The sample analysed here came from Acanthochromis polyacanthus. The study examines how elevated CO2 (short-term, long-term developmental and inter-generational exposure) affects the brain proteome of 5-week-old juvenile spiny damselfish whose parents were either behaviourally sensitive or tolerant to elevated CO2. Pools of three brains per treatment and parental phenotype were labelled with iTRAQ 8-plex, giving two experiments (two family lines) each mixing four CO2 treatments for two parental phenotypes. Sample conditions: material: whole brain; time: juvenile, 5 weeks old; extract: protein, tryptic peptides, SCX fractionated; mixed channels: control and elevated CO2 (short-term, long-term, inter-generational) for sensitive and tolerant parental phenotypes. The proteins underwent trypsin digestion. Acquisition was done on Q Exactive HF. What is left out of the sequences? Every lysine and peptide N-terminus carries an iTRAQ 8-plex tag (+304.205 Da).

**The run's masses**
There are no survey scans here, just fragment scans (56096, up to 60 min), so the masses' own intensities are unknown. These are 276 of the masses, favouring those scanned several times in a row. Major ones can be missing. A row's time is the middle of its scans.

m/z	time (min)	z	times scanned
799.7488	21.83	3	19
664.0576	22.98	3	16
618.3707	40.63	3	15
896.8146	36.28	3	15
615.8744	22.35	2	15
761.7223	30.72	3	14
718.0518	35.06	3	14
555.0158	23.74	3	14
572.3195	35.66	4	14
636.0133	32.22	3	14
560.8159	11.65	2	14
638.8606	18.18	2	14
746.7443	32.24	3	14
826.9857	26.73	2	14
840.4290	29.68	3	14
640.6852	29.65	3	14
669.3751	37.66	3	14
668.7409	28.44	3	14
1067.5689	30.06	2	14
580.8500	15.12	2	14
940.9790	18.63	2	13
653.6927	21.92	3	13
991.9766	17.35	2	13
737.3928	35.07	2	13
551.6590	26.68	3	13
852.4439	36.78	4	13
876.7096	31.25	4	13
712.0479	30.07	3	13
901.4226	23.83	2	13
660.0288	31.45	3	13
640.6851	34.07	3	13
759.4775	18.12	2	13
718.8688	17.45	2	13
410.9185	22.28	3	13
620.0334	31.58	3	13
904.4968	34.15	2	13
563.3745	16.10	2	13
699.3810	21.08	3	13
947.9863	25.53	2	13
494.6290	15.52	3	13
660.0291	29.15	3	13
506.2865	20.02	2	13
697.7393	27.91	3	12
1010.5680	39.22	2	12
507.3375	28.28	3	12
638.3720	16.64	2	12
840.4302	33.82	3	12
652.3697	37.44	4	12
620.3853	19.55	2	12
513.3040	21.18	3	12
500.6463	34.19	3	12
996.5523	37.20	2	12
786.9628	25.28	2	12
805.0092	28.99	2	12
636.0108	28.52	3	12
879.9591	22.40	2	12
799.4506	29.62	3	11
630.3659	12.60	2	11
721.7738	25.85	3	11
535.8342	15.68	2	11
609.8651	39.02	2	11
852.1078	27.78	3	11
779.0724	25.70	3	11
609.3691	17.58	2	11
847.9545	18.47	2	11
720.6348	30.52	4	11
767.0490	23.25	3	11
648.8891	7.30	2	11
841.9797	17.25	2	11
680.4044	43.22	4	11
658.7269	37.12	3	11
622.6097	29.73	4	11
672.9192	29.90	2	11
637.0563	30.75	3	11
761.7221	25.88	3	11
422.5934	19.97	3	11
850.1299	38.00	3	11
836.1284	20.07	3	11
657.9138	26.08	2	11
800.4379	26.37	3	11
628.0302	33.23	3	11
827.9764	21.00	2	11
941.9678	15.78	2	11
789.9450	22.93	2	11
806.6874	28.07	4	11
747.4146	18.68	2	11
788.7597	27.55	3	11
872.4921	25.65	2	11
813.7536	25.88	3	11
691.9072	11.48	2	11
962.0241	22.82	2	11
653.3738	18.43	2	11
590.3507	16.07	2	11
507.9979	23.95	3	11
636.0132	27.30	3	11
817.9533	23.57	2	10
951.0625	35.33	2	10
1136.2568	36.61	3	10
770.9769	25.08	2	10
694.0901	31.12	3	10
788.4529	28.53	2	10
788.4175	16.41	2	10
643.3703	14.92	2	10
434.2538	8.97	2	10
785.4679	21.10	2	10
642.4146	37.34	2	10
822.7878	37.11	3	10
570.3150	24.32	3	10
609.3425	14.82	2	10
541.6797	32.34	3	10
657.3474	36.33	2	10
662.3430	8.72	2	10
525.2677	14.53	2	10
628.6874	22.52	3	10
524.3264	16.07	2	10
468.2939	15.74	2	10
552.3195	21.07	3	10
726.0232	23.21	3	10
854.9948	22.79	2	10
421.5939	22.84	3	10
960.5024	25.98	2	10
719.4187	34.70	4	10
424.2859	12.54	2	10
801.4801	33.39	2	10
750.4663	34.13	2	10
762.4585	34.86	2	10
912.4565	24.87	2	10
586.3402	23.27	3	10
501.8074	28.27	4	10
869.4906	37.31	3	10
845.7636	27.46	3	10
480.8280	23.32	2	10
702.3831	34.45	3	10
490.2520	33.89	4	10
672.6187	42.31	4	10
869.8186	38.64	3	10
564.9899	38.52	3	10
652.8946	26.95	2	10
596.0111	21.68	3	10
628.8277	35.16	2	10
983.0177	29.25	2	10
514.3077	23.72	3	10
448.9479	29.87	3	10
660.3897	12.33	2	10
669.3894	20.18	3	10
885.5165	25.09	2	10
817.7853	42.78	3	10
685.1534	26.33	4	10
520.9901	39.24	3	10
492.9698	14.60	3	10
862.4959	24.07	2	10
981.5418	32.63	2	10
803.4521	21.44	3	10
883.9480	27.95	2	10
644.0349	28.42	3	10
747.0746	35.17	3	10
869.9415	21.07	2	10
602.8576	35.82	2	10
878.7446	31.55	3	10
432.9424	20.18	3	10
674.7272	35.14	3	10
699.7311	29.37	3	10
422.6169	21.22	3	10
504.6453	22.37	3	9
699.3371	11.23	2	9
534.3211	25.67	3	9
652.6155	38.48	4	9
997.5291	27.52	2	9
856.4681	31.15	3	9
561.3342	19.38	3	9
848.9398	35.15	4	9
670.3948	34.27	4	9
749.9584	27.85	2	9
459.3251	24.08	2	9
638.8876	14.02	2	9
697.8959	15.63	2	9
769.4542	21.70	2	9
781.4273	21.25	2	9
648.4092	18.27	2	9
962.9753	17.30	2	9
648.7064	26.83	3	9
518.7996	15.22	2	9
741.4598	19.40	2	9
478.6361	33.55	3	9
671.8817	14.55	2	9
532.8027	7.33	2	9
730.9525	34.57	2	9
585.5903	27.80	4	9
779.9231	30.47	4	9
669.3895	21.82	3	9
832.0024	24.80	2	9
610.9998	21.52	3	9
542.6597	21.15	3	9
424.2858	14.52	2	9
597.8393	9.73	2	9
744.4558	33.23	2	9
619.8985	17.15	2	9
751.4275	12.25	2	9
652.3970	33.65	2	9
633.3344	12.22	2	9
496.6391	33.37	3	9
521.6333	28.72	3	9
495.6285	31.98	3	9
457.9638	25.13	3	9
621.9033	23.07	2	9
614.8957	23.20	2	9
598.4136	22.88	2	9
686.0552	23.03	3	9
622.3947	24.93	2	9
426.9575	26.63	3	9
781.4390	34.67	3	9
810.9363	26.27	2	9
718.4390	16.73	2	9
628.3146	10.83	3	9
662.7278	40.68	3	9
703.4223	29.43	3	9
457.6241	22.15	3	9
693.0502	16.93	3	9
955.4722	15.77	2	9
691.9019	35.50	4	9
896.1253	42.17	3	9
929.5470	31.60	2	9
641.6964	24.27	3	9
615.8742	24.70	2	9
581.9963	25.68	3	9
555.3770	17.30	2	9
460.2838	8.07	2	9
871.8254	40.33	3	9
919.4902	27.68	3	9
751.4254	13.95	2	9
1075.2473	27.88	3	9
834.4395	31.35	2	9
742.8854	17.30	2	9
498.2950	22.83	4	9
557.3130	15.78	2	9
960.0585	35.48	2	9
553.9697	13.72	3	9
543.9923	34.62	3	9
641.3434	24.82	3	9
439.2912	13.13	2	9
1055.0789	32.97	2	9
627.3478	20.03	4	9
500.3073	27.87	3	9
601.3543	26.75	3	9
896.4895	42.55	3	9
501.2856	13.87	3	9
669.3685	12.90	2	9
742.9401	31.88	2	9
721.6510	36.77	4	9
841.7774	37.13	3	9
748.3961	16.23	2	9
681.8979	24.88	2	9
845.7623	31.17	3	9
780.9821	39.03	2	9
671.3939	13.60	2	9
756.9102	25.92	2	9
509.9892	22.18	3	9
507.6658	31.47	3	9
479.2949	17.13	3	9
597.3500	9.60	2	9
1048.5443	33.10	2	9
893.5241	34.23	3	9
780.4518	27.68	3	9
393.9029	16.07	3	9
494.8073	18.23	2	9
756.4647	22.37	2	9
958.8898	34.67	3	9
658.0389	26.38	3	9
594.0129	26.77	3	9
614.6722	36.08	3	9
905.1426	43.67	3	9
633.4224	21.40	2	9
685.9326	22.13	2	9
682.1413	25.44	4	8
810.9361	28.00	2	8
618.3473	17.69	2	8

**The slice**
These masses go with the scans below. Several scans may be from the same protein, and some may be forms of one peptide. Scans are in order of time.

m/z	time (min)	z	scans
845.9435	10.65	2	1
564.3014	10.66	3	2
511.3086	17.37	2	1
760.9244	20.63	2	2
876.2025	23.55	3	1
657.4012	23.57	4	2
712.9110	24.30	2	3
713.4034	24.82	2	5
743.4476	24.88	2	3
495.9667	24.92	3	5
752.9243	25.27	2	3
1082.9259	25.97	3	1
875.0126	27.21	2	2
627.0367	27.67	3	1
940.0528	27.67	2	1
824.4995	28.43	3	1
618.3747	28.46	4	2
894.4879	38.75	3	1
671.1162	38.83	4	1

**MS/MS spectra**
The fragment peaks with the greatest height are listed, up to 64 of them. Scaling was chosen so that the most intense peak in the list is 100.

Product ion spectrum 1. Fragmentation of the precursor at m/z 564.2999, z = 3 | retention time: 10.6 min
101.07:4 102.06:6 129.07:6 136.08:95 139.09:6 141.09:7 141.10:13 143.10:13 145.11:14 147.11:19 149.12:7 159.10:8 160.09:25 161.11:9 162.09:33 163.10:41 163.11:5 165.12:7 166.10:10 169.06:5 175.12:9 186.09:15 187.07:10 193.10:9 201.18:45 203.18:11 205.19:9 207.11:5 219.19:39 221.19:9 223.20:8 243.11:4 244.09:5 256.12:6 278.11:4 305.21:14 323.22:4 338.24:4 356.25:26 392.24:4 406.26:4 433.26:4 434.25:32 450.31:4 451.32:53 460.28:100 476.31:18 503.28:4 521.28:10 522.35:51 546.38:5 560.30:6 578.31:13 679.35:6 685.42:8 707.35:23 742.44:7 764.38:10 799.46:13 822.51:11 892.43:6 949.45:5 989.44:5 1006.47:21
Top hit: ESGEGQGGYAK, 99%
Source protein: NAD(P) transhydrogenase, mitochondrial (A0A3Q1H1D4)
Peak assignments:
- y1, 451.32
- y2, 522.35
- y3, 685.42
- y4, 742.44
- y5, 799.46
- b1, 434.25
- b2, 521.28
- b3, 578.31
- b4, 707.35
- b5, 764.38
- b6, 892.43
- b7, 949.45
- b8, 1006.47
- b2-H2O, 503.28
- b3-H2O, 560.30
- b8-NH3, 989.44
- a1, 406.26
- a4, 679.35
- internal GQG, 243.11
- internal GEG, 244.09
- internal GGY, 278.11
- imm Q, 101.07
- imm E, 102.06
- imm Y, 136.08
- cleaved tag, 305.21

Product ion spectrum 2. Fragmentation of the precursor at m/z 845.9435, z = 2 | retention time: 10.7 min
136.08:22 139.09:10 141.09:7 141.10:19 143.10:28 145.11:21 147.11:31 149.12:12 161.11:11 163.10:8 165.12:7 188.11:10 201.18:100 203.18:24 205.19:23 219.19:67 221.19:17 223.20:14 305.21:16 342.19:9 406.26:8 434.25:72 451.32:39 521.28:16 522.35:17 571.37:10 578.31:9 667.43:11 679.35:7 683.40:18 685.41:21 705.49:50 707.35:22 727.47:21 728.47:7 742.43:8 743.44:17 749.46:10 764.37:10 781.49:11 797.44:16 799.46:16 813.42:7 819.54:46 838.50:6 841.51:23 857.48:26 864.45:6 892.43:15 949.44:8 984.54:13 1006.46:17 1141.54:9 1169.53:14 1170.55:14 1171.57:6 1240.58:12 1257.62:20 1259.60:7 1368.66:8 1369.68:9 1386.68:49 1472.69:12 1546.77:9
The same neutral mass as scan 1, in a different charge state and at about the same time. Shared peaks include that scan's b6, b7, b8, y1, y2, y3, y4 and y5.
Top hit: ESGEGQGGYAK, 99%
Source protein: NAD(P) transhydrogenase, mitochondrial (A0A3Q1H1D4)
Peak assignments:
- y1, 451.32
- y2, 522.35
- y3, 685.41
- y4, 742.43
- y5, 799.46
- y7, 984.54
- y10, 1257.62
- b1, 434.25
- b2, 521.28
- b3, 578.31
- b4, 707.35
- b5, 764.37
- b6, 892.43
- b7, 949.44
- b8, 1006.46
- b9, 1169.53
- b10, 1240.58
- a1, 406.26
- a4, 679.35
- a9, 1141.54
- imm Y, 136.08
- cleaved tag, 305.21

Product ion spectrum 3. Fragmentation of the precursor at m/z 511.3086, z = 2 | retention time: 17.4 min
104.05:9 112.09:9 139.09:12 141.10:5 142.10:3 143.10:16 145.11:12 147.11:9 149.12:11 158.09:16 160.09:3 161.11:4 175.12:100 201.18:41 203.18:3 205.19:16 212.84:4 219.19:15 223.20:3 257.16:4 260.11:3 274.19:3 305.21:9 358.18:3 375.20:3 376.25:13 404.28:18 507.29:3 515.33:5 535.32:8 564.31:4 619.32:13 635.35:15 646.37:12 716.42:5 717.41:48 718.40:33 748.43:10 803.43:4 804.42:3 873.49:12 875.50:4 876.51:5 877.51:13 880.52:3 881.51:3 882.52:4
Top hit: AMGAIVR, 99%
Source protein: NAD(P) transhydrogenase, mitochondrial (A0A3Q1H1D4)
Peak assignments:
- y1, 175.12
- y2, 274.19
- y5, 515.33
- y6, 646.37
- b1, 376.25
- b2, 507.29
- b3, 564.31
- b4, 635.35
- b5, 748.43
- y1-NH3, 158.09
- y2-NH3, 257.16
- internal MGA, 260.11
- imm M, 104.05
- imm R-NH3, 112.09
- cleaved tag, 305.21

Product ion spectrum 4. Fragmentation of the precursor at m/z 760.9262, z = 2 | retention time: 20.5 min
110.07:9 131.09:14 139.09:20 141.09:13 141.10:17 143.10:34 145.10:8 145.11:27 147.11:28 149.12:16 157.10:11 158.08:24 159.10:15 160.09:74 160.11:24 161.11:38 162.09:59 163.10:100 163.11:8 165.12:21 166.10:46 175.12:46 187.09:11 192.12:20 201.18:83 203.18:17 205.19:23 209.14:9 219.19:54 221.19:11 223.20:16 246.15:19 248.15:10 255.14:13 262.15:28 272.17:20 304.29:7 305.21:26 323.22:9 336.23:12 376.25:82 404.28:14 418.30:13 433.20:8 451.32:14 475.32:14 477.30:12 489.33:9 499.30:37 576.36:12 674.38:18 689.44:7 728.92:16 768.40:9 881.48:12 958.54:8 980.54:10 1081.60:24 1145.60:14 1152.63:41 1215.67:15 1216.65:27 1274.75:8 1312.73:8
Top hit: ATVLAM[Oxidation]DQVPR, 99%
Source protein: NAD(P) transhydrogenase, mitochondrial (A0A3Q1H1D4)
Peak assignments:
- y1, 175.12
- y2, 272.17
- y4, 499.30
- y10, 1145.60
- b1, 376.25
- b2, 477.30
- b3, 576.36
- b4, 689.44
- y2-NH3, 255.14
- y7-CH4SO, 768.40
- y8-CH4SO, 881.48
- y10-CH4SO, 1081.60
- precursor-CH4SO++, 728.92

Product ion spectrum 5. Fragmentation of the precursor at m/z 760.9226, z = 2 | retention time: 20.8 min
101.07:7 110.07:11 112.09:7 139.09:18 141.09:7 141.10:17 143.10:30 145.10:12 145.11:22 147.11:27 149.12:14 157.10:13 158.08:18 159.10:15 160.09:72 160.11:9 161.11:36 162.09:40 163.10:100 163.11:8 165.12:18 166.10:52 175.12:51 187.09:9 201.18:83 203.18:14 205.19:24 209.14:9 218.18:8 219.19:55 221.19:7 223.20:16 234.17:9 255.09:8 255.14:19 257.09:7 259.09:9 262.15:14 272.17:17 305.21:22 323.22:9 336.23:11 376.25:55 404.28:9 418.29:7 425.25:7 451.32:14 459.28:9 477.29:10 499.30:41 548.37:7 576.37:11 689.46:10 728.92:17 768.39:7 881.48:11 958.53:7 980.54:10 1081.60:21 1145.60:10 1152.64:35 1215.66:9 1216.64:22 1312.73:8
The same precursor as scan 4 and at about the same time. The peaks in common include scan 4's b1, b2, b3, y1, y2, y4 and y10.
Top hit: ATVLAM[Oxidation]DQVPR, 99%
Source protein: NAD(P) transhydrogenase, mitochondrial (A0A3Q1H1D4)
Peak assignments:
- y1, 175.12
- y2, 272.17
- y4, 499.30
- y10, 1145.60
- b1, 376.25
- b2, 477.29
- b3, 576.37
- y2-NH3, 255.14
- y7-CH4SO, 768.39
- y8-CH4SO, 881.48
- y10-CH4SO, 1081.60
- b2-H2O, 459.28
- a3, 548.37
- precursor-CH4SO++, 728.92
- imm Q, 101.07
- imm R-NH3, 112.09
- cleaved tag, 305.21

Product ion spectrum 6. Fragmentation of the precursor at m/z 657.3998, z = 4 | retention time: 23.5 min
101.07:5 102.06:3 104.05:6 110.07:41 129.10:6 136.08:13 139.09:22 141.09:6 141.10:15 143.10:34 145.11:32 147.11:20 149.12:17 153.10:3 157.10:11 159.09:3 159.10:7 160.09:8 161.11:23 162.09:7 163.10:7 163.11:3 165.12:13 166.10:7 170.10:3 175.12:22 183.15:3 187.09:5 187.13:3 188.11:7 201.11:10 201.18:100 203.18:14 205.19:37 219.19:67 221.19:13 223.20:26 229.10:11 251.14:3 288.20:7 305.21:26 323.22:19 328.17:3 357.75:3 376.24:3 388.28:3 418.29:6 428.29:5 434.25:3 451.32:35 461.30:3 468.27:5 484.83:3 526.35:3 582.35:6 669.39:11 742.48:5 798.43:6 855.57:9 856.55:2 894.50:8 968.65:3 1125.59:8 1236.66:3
Top hit: RAPILITKPMVESMK, 90%
Source protein: NAD(P) transhydrogenase, mitochondrial (A0A3Q1H1D4)
Peak assignments:
- y1, 451.32
- y2, 582.35
- y3, 669.39
- y4, 798.43
- y7, 1125.59
- b1, 461.30
- b4, 742.48
- b5, 855.57
- b5++, 428.29
- b6, 968.65
- b6++, 484.83
- b7-H2O++, 526.35
- b10-H2O++, 856.55
- imm E, 102.06
- imm M, 104.05
- cleaved tag, 305.21

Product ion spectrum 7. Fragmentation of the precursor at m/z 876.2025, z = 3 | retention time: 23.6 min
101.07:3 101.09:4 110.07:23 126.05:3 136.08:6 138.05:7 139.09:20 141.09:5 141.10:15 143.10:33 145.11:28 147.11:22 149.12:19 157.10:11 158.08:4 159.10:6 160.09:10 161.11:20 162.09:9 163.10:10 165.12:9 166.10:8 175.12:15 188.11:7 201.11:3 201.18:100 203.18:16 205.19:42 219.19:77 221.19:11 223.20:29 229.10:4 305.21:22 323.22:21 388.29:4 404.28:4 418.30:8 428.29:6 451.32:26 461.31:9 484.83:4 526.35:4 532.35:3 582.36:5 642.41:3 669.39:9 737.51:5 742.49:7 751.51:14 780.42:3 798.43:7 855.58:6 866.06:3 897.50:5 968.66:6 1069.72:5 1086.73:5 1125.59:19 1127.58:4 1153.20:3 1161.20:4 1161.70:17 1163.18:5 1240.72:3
The same neutral mass as scan 6, at another charge and at about the same time. The peaks in common include that scan's b5++, b6, b6++, y1, y2, y3, y4 and y7.
Top hit: RAPILITKPMVESMK, 99%
Source protein: NAD(P) transhydrogenase, mitochondrial (A0A3Q1H1D4)
Peak assignments:
- y1, 451.32
- y2, 582.36
- y3, 669.39
- y4, 798.43
- y5, 897.50
- y7, 1125.59
- b1, 461.31
- b2, 532.35
- b4, 742.49
- b5, 855.58
- b5++, 428.29
- b6, 968.66
- b6++, 484.83
- b7, 1069.72
- b8++, 751.51
- y4-H2O, 780.42
- b7-H2O++, 526.35
- cleaved tag, 305.21

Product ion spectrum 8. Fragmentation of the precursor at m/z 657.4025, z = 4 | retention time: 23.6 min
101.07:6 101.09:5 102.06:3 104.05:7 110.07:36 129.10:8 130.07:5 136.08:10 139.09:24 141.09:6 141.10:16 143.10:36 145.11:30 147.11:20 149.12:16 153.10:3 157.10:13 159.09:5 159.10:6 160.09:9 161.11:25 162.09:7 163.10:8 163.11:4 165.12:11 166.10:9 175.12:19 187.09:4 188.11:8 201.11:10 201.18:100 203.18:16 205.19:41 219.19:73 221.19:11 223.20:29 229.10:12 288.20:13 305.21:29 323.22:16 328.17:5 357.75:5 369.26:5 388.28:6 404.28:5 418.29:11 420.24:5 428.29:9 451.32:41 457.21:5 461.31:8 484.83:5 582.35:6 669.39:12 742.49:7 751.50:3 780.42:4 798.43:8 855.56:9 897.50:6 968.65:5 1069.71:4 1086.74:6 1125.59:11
Same neutral mass as scan 7, in a different charge state and at about the same time. Shared peaks include that scan's b7, b8++, y1, y2, y3, y4, y5 and y7.
Top hit: RAPILITKPMVESMK, 99%
Source protein: NAD(P) transhydrogenase, mitochondrial (A0A3Q1H1D4)
Peak assignments:
- y1, 451.32
- y2, 582.35
- y3, 669.39
- y4, 798.43
- y5, 897.50
- y7, 1125.59
- b1, 461.31
- b4, 742.49
- b5, 855.56
- b5++, 428.29
- b6, 968.65
- b6++, 484.83
- b7, 1069.71
- b8++, 751.50
- y4-H2O, 780.42
- imm E, 102.06
- imm M, 104.05
- cleaved tag, 305.21

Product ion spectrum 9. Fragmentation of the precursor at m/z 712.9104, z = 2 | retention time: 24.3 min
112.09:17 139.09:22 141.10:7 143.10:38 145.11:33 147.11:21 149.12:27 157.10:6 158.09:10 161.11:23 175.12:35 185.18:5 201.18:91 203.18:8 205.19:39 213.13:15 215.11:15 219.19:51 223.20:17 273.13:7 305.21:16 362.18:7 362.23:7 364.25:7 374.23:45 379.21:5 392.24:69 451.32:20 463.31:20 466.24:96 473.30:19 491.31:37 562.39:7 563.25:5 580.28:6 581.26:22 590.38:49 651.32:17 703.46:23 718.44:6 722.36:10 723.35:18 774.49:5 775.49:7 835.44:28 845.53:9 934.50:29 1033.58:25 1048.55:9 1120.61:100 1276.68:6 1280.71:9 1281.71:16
Top hit: SVVLAANSFGR, 99%
Source protein: NAD(P) transhydrogenase, mitochondrial (A0A3Q1H1D4)
Peak assignments:
- y1, 175.12
- y3, 379.21
- y4, 466.24
- y5, 580.28
- y6, 651.32
- y7, 722.36
- y8, 835.44
- y9, 934.50
- y10, 1033.58
- b1, 392.24
- b2, 491.31
- b3, 590.38
- b4, 703.46
- b5, 774.49
- b6, 845.53
- y1-NH3, 158.09
- y2-NH3, 215.11
- y3-NH3, 362.18
- y5-NH3, 563.25
- b2-H2O, 473.30
- a1, 364.25
- a2, 463.31
- a3, 562.39
- imm R-NH3, 112.09
- cleaved tag, 305.21

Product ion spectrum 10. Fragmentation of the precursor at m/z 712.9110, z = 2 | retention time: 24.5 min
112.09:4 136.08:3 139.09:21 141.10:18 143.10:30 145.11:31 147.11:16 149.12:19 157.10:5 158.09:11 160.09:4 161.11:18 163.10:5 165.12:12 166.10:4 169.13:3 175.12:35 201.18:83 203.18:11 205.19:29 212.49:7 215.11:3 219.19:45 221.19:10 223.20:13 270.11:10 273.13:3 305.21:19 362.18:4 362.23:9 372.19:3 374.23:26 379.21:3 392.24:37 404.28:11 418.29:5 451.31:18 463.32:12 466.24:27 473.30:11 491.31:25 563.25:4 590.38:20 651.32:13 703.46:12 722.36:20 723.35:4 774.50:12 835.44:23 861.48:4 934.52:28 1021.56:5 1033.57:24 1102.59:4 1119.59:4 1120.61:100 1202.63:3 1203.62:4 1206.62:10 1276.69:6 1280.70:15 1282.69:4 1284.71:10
Same precursor as scan 9 and at about the same time. The peaks in common include that scan's y1, y3, y4, y6, y7, y8, y9 and y10.
Top hit: SVVLAANSFGR, 99%
Source protein: NAD(P) transhydrogenase, mitochondrial (A0A3Q1H1D4)
Peak assignments:
- y1, 175.12
- y3, 379.21
- y4, 466.24
- y6, 651.32
- y7, 722.36
- y8, 835.44
- y9, 934.52
- y10, 1033.57
- b1, 392.24
- b2, 491.31
- b3, 590.38
- b4, 703.46
- b5, 774.50
- y1-NH3, 158.09
- y2-NH3, 215.11
- y3-NH3, 362.18
- y5-NH3, 563.25
- b2-H2O, 473.30
- a2, 463.32
- imm R-NH3, 112.09
- cleaved tag, 305.21

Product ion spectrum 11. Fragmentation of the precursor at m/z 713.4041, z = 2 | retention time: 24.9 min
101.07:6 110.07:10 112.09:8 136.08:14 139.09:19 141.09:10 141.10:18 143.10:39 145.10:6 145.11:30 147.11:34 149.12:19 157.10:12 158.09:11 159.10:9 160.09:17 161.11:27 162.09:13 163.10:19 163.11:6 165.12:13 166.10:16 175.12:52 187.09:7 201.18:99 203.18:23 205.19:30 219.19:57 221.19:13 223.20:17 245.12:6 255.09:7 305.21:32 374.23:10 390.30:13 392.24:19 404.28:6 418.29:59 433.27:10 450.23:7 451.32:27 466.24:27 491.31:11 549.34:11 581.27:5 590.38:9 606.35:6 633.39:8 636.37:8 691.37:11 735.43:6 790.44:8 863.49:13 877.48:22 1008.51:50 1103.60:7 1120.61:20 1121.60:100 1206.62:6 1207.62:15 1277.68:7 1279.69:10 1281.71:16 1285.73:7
Relative to scan 10, this peptide measures about 0.99 Da heavier. Recurring here: scan 10's b1, b2, b3, y1 and y4.
Top hit: SVVLAAN[Deamidated]SFGR, 80%
Source protein: NAD(P) transhydrogenase, mitochondrial (A0A3Q1H1D4), if the peptide is right
Peak assignments:
- y1, 175.12
- y4, 466.24
- y5, 581.27
- b1, 392.24
- b2, 491.31
- b3, 590.38
- y1-NH3, 158.09
- imm R-NH3, 112.09
- cleaved tag, 305.21

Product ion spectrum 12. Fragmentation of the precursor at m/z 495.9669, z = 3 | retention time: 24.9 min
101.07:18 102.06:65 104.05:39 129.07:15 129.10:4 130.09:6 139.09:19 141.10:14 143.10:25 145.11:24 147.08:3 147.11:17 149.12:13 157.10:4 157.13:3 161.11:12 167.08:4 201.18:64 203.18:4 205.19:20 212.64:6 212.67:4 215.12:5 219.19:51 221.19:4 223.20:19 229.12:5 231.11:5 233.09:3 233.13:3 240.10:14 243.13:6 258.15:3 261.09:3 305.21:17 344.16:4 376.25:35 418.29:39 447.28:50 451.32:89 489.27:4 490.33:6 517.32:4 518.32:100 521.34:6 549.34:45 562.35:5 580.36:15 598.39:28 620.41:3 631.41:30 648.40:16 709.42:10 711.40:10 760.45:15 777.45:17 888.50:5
Top hit: AAALEQFK, 99%
Source protein: NAD(P) transhydrogenase, mitochondrial (A0A3Q1H1D4)
Peak assignments:
- y1, 451.32
- y2, 598.39
- b1, 376.25
- b2, 447.28
- b3, 518.32
- b4, 631.41
- b5, 760.45
- b6, 888.50
- y3-NH3, 709.42
- a3, 490.33
- imm Q, 101.07
- imm E, 102.06
- cleaved tag, 305.21

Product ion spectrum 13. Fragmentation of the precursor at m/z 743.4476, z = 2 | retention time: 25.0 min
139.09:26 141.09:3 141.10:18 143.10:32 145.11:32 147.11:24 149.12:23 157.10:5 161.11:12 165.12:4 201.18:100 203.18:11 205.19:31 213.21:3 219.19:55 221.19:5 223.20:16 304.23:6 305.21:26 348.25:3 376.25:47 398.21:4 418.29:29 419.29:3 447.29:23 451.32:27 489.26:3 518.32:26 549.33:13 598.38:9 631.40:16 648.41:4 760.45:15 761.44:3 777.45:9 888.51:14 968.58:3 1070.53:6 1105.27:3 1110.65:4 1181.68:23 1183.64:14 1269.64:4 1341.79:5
Same neutral mass as scan 12, at another charge and at about the same time. Shared peaks include scan 12's b1, b2, b3, b4, b5, b6, y1 and y2.
Top hit: AAALEQFK, 99%
Source protein: NAD(P) transhydrogenase, mitochondrial (A0A3Q1H1D4)
Peak assignments:
- y1, 451.32
- y2, 598.38
- y7, 1110.65
- b1, 376.25
- b2, 447.29
- b3, 518.32
- b4, 631.40
- b5, 760.45
- b6, 888.51
- a1, 348.25
- a2, 419.29
- cleaved tag, 305.21

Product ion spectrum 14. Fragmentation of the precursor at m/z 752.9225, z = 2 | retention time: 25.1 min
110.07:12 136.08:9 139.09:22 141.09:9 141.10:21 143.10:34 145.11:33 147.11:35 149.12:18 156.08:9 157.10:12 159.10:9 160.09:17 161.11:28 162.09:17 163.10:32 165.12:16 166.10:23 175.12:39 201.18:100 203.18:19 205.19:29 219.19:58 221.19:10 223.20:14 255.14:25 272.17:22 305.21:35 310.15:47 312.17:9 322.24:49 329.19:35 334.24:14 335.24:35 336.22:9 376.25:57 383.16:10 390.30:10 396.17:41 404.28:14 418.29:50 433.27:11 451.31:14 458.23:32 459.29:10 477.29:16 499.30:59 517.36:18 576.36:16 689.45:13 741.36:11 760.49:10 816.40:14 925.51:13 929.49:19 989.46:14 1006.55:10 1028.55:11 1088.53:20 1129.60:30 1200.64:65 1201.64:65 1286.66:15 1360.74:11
Against scan 5, the neutral mass is about 16.00 Da lighter. Recurring here: that scan's b1, b2, b3, y1, y2 and y4. Moved by the same mass: scan 5's y10 to 1129.60.
Top hit: ATVLAMDQVPR, 99%
Source protein: NAD(P) transhydrogenase, mitochondrial (A0A3Q1H1D4)
Peak assignments:
- y1, 175.12
- y2, 272.17
- y4, 499.30
- y7, 816.40
- y8, 929.49
- y9, 1028.55
- y10, 1129.60
- b1, 376.25
- b2, 477.29
- b3, 576.36
- b4, 689.45
- b5, 760.49
- b7, 1006.55
- y2-NH3, 255.14
- cleaved tag, 305.21

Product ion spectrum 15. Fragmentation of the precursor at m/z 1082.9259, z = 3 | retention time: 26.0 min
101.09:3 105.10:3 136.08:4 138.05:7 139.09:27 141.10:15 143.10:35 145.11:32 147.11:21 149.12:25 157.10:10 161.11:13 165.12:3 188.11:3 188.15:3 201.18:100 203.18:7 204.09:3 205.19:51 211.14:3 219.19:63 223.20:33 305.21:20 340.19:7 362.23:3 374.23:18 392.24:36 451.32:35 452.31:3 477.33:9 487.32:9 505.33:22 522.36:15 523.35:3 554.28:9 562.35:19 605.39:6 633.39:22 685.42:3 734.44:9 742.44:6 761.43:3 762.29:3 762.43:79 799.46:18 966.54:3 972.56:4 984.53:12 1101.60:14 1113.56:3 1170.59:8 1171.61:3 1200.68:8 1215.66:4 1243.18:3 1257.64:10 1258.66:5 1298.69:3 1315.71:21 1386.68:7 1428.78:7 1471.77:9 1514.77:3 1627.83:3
Compared with scan 1, this peptide measures about 1555.88 Da heavier. Recurring here: scan 1's y1, y2, y3, y4 and y5.
Top hit: SLGAEPLEVDIKESGEGQGGYAK, 99%
Source protein: NAD(P) transhydrogenase, mitochondrial (A0A3Q1H1D4)
Peak assignments:
- y1, 451.32
- y2, 522.36
- y3, 685.42
- y4, 742.44
- y5, 799.46
- y7, 984.53
- y8, 1113.56
- y9, 1170.59
- y10, 1257.64
- y11, 1386.68
- y13++, 966.54
- y18++, 1243.18
- b1, 392.24
- b2, 505.33
- b3, 562.35
- b4, 633.39
- b5, 762.43
- b7, 972.56
- b8, 1101.60
- b9, 1200.68
- b10, 1315.71
- b11, 1428.78
- y19-H2O++, 1298.69
- b2-H2O, 487.32
- b18-H2O++, 1215.66
- a2, 477.33
- a4, 605.39
- a5, 734.44
- internal PL, 211.14
- internal EPL, 340.19
- internal PLEVD, 554.28
- imm Y, 136.08
- cleaved tag, 305.21

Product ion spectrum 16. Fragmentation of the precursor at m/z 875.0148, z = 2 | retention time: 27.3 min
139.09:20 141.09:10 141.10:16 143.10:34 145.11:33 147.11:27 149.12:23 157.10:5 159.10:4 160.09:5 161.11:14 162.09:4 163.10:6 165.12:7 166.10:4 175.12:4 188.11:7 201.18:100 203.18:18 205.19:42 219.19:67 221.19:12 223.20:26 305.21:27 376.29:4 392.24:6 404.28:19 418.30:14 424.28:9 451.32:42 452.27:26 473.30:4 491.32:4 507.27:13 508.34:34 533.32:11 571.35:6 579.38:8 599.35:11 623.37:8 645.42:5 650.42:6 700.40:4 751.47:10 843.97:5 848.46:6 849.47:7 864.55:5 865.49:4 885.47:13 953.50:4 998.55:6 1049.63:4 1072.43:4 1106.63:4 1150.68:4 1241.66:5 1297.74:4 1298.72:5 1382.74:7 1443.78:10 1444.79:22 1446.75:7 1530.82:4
Top hit: FFTGQITAAGK, 99%
Source protein: NAD(P) transhydrogenase, mitochondrial (A0A3Q1H1D4)
Peak assignments:
- y1, 451.32
- y2, 508.34
- y3, 579.38
- y4, 650.42
- y5, 751.47
- y6, 864.55
- y8, 1049.63
- y9, 1150.68
- y10, 1297.74
- b1, 452.27
- b2, 599.35
- b3, 700.40
- b5, 885.47
- b6, 998.55
- b10, 1298.72
- y2-NH3, 491.32
- a1, 424.28
- a2, 571.35
- cleaved tag, 305.21

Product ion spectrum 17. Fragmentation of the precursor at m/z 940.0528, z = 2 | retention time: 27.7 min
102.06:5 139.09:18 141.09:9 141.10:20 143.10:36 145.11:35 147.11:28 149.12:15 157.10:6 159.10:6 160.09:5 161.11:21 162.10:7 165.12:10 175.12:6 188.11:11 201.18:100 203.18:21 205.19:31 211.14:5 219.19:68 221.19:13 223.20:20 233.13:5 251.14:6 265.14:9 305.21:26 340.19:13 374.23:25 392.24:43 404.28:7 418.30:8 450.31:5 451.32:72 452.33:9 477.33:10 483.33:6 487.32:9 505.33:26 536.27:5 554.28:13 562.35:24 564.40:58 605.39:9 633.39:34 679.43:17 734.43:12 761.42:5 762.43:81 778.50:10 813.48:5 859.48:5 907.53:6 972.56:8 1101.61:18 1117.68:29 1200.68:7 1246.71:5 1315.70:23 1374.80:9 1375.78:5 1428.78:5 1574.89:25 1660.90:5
Against scan 15, this peptide measures about 1367.66 Da lighter. Recurring here: that scan's b4, b5, b7, b8, b9, b10, b11 and y1.
Top hit: SLGAEPLEVDIK, 99%
Source protein: NAD(P) transhydrogenase, mitochondrial (A0A3Q1H1D4)
Peak assignments:
- y1, 451.32
- y2, 564.40
- y3, 679.43
- y4, 778.50
- y5, 907.53
- y7, 1117.68
- y8, 1246.71
- b1, 392.24
- b2, 505.33
- b3, 562.35
- b4, 633.39
- b5, 762.43
- b6, 859.48
- b7, 972.56
- b8, 1101.61
- b9, 1200.68
- b10, 1315.70
- b11, 1428.78
- b2-H2O, 487.32
- a2, 477.33
- a4, 605.39
- a5, 734.43
- internal PL, 211.14
- internal EPL, 340.19
- internal PLEVD, 554.28
- imm E, 102.06
- cleaved tag, 305.21

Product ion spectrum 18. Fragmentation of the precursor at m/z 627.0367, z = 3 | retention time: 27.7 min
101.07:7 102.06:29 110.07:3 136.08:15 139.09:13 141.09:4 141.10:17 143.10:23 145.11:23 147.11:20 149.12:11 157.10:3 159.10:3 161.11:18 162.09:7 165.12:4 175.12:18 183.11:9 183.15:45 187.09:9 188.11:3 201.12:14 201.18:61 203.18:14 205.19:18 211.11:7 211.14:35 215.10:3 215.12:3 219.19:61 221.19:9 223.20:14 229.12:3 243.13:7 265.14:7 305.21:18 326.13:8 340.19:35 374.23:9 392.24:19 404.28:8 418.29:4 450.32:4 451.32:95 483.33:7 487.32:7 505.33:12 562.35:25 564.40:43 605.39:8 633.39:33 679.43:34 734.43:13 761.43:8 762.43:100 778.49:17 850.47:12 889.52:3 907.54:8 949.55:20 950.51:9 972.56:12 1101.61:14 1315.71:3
Same neutral mass as scan 17, in a different charge state and at about the same time. Shared peaks include scan 17's b7, b8, b10, y1, y2, y3, y4 and y5.
Top hit: SLGAEPLEVDIK, 99%
Source protein: NAD(P) transhydrogenase, mitochondrial (A0A3Q1H1D4)
Peak assignments:
- y1, 451.32
- y2, 564.40
- y3, 679.43
- y4, 778.49
- y5, 907.54
- b1, 392.24
- b2, 505.33
- b3, 562.35
- b4, 633.39
- b5, 762.43
- b7, 972.56
- b8, 1101.61
- b10, 1315.71
- y5-H2O, 889.52
- b2-H2O, 487.32
- a4, 605.39
- a5, 734.43
- internal EPL, 340.19
- imm E, 102.06
- cleaved tag, 305.21

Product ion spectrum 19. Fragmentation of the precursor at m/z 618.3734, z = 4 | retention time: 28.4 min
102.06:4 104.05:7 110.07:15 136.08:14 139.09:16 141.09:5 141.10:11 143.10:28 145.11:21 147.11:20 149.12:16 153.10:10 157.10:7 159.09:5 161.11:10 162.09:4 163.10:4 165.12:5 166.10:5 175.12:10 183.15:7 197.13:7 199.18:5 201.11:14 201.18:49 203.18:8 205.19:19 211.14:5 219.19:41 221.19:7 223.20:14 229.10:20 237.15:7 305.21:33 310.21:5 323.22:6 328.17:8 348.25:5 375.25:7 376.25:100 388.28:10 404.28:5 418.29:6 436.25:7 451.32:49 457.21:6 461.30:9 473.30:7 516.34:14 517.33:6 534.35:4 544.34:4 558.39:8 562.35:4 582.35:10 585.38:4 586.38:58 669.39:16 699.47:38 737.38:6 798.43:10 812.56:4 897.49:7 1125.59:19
Relative to scan 6, this peptide measures about 156.11 Da lighter. The peaks in common include scan 6's y1, y2, y3, y4 and y7. Shifted by that mass: scan 6's b4 to 586.38 (b3 here), b5 to 699.47 (b4 here), b6 to 812.56 (b5 here).
Top hit: APILITKPMVESMK, 90%
Source protein: NAD(P) transhydrogenase, mitochondrial (A0A3Q1H1D4)
Peak assignments:
- y1, 451.32
- y2, 582.35
- y3, 669.39
- y4, 798.43
- y5, 897.49
- y7, 1125.59
- b1, 376.25
- b2, 473.30
- b3, 586.38
- b4, 699.47
- b5, 812.56
- a1, 348.25
- a3, 558.39
- internal PMV, 328.17
- internal PMVE, 457.21
- imm E, 102.06
- imm M, 104.05
- cleaved tag, 305.21

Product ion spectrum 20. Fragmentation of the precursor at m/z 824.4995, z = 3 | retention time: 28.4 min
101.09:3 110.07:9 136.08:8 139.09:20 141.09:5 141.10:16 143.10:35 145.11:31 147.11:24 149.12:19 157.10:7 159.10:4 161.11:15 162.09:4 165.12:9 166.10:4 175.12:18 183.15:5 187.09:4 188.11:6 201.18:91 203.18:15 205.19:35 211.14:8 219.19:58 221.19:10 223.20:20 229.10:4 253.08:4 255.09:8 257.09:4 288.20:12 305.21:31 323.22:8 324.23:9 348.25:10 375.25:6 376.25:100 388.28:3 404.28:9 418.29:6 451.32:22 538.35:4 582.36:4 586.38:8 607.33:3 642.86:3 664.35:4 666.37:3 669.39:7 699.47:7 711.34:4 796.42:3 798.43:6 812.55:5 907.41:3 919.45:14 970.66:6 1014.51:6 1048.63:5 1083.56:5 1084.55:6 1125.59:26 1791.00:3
Top hit: APILITKPMVESMK with an M+1 precursor, 99%
Source protein: NAD(P) transhydrogenase, mitochondrial (A0A3Q1H1D4)
Peak assignments:
- y1, 451.32
- y2, 582.36
- y3, 669.39
- y4, 798.43
- y7, 1125.59
- b1, 376.25
- b3, 586.38
- b4, 699.47
- b5, 812.55
- a1, 348.25
- internal PIL, 324.23
- internal PILITK, 970.66
- cleaved tag, 305.21

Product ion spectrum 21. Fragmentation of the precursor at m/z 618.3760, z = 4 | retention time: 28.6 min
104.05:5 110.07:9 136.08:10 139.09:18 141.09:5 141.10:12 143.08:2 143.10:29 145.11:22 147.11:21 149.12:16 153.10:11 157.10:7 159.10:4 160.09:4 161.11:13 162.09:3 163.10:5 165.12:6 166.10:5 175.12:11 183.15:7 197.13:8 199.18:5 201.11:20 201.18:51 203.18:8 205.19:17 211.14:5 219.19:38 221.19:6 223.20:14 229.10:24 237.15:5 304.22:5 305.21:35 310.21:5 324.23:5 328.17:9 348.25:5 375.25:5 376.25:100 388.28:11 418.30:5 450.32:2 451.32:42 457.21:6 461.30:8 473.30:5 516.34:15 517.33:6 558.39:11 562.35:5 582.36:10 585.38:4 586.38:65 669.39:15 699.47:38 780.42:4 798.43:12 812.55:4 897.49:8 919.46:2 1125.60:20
The same precursor as scan 19 and at about the same time. Recurring here: that scan's b4, b5, y1, y2, y3, y4, y5 and y7.
Top hit: APILITKPMVESMK, 99%
Source protein: NAD(P) transhydrogenase, mitochondrial (A0A3Q1H1D4)
Peak assignments:
- y1, 451.32
- y2, 582.36
- y3, 669.39
- y4, 798.43
- y5, 897.49
- y7, 1125.60
- b1, 376.25
- b2, 473.30
- b3, 586.38
- b4, 699.47
- b5, 812.55
- y4-H2O, 780.42
- a1, 348.25
- a3, 558.39
- internal PMV, 328.17
- internal PMVE, 457.21
- imm M, 104.05
- cleaved tag, 305.21

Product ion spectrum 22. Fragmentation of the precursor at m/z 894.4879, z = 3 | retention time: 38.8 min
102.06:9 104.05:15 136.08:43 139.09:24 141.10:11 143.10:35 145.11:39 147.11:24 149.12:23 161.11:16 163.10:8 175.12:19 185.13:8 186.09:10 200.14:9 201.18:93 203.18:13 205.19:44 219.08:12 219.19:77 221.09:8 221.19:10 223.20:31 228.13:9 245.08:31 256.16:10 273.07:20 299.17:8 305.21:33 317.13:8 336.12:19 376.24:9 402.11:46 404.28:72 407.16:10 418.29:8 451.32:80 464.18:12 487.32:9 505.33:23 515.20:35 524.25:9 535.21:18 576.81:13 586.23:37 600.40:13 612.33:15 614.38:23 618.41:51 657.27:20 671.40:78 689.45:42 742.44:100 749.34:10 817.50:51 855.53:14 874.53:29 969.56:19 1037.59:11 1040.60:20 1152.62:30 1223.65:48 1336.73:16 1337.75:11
Top hit: VTIAQGYDALSSMANIAGYK, 99%
Source protein: NAD(P) transhydrogenase, mitochondrial (A0A3Q1H1D4)
Peak assignments:
- y1, 451.32
- y2, 614.38
- y3, 671.40
- y4, 742.44
- y5, 855.53
- y6, 969.56
- y7, 1040.60
- b1, 404.28
- b2, 505.33
- b3, 618.41
- b4, 689.45
- b5, 817.50
- b6, 874.53
- b7, 1037.59
- b8, 1152.62
- b9, 1223.65
- b10, 1336.73
- b2-H2O, 487.32
- b3-H2O, 600.40
- internal IA, 185.13
- internal QG, 186.09
- internal NI-CO, 200.14
- internal SM, 219.08
- internal GY, 221.09
- internal NI, 228.13
- internal ANI, 299.17
- internal MAN, 317.13
- internal GYD, 336.12
- internal GYDA, 407.16
- internal QGYD, 464.18
- imm M, 104.05
- imm Y, 136.08
- cleaved tag, 305.21

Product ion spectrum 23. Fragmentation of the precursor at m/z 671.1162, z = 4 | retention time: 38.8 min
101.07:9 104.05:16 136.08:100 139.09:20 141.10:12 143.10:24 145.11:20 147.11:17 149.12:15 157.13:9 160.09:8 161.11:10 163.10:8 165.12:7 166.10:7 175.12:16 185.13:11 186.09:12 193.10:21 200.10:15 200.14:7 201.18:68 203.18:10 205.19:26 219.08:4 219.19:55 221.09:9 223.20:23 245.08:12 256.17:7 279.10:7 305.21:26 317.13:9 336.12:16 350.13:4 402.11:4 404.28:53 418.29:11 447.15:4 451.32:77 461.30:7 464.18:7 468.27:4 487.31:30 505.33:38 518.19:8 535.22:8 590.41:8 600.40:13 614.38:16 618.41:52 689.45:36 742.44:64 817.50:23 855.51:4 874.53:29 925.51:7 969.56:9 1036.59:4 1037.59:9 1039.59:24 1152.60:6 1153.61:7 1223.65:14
The same neutral mass as scan 22, in a different charge state and at about the same time. The peaks in common include scan 22's b6, b7, b9, y1, y2, y4, y5 and y6.
Top hit: VTIAQGYDALSSMANIAGYK, 99%
Source protein: NAD(P) transhydrogenase, mitochondrial (A0A3Q1H1D4)
Peak assignments:
- y1, 451.32
- y2, 614.38
- y4, 742.44
- y5, 855.51
- y6, 969.56
- b1, 404.28
- b2, 505.33
- b3, 618.41
- b4, 689.45
- b5, 817.50
- b6, 874.53
- b7, 1037.59
- b9, 1223.65
- b2-H2O, 487.31
- b3-H2O, 600.40
- a3, 590.41
- internal IA-CO, 157.13
- internal IA, 185.13
- internal QG, 186.09
- internal GY-CO, 193.10
- internal AQ, 200.10
- internal SM, 219.08
- internal GY, 221.09
- internal YD, 279.10
- internal MAN, 317.13
- internal GYD, 336.12
- internal YDA, 350.13
- internal QGYD, 464.18
- imm Q, 101.07
- imm M, 104.05
- imm Y, 136.08
- cleaved tag, 305.21

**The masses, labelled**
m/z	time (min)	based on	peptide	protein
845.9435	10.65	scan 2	ESGEGQGGYAK	NAD(P) transhydrogenase, mitochondrial (A0A3Q1H1D4)
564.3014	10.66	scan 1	ESGEGQGGYAK	NAD(P) transhydrogenase, mitochondrial (A0A3Q1H1D4)
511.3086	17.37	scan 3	AMGAIVR	NAD(P) transhydrogenase, mitochondrial (A0A3Q1H1D4)
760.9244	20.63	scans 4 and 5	ATVLAM[Oxidation]DQVPR	NAD(P) transhydrogenase, mitochondrial (A0A3Q1H1D4)
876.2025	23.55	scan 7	RAPILITKPMVESMK	NAD(P) transhydrogenase, mitochondrial (A0A3Q1H1D4)
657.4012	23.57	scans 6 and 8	RAPILITKPMVESMK	NAD(P) transhydrogenase, mitochondrial (A0A3Q1H1D4)
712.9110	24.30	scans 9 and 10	SVVLAANSFGR	NAD(P) transhydrogenase, mitochondrial (A0A3Q1H1D4)
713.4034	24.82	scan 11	SVVLAAN[Deamidated]SFGR (uncertain)	NAD(P) transhydrogenase, mitochondrial (A0A3Q1H1D4), if the peptide is right
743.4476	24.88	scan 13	AAALEQFK	NAD(P) transhydrogenase, mitochondrial (A0A3Q1H1D4)
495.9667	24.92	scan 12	AAALEQFK	NAD(P) transhydrogenase, mitochondrial (A0A3Q1H1D4)
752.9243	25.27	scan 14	ATVLAMDQVPR	NAD(P) transhydrogenase, mitochondrial (A0A3Q1H1D4)
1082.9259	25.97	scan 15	SLGAEPLEVDIKESGEGQGGYAK	NAD(P) transhydrogenase, mitochondrial (A0A3Q1H1D4)
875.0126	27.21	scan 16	FFTGQITAAGK	NAD(P) transhydrogenase, mitochondrial (A0A3Q1H1D4)
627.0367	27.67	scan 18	SLGAEPLEVDIK	NAD(P) transhydrogenase, mitochondrial (A0A3Q1H1D4)
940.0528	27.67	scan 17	SLGAEPLEVDIK	NAD(P) transhydrogenase, mitochondrial (A0A3Q1H1D4)
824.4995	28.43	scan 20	APILITKPMVESMK with an M+1 precursor	NAD(P) transhydrogenase, mitochondrial (A0A3Q1H1D4)
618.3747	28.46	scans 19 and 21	APILITKPMVESMK	NAD(P) transhydrogenase, mitochondrial (A0A3Q1H1D4)
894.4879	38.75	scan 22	VTIAQGYDALSSMANIAGYK	NAD(P) transhydrogenase, mitochondrial (A0A3Q1H1D4)
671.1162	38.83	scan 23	VTIAQGYDALSSMANIAGYK	NAD(P) transhydrogenase, mitochondrial (A0A3Q1H1D4)

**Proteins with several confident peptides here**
- Scans 1, 2, 3, 4, 5, 6, 7, 8, 9, 10, 12, 13, 14, 15, 16, 17, 18, 19, 20, 21, 22 and 23: 11 peptides of NAD(P) transhydrogenase, mitochondrial (A0A3Q1H1D4). These scans cover residues 173-225, 249-255, 261-291 and 325-339 of its 1087 residues. Scan 11 may belong here too.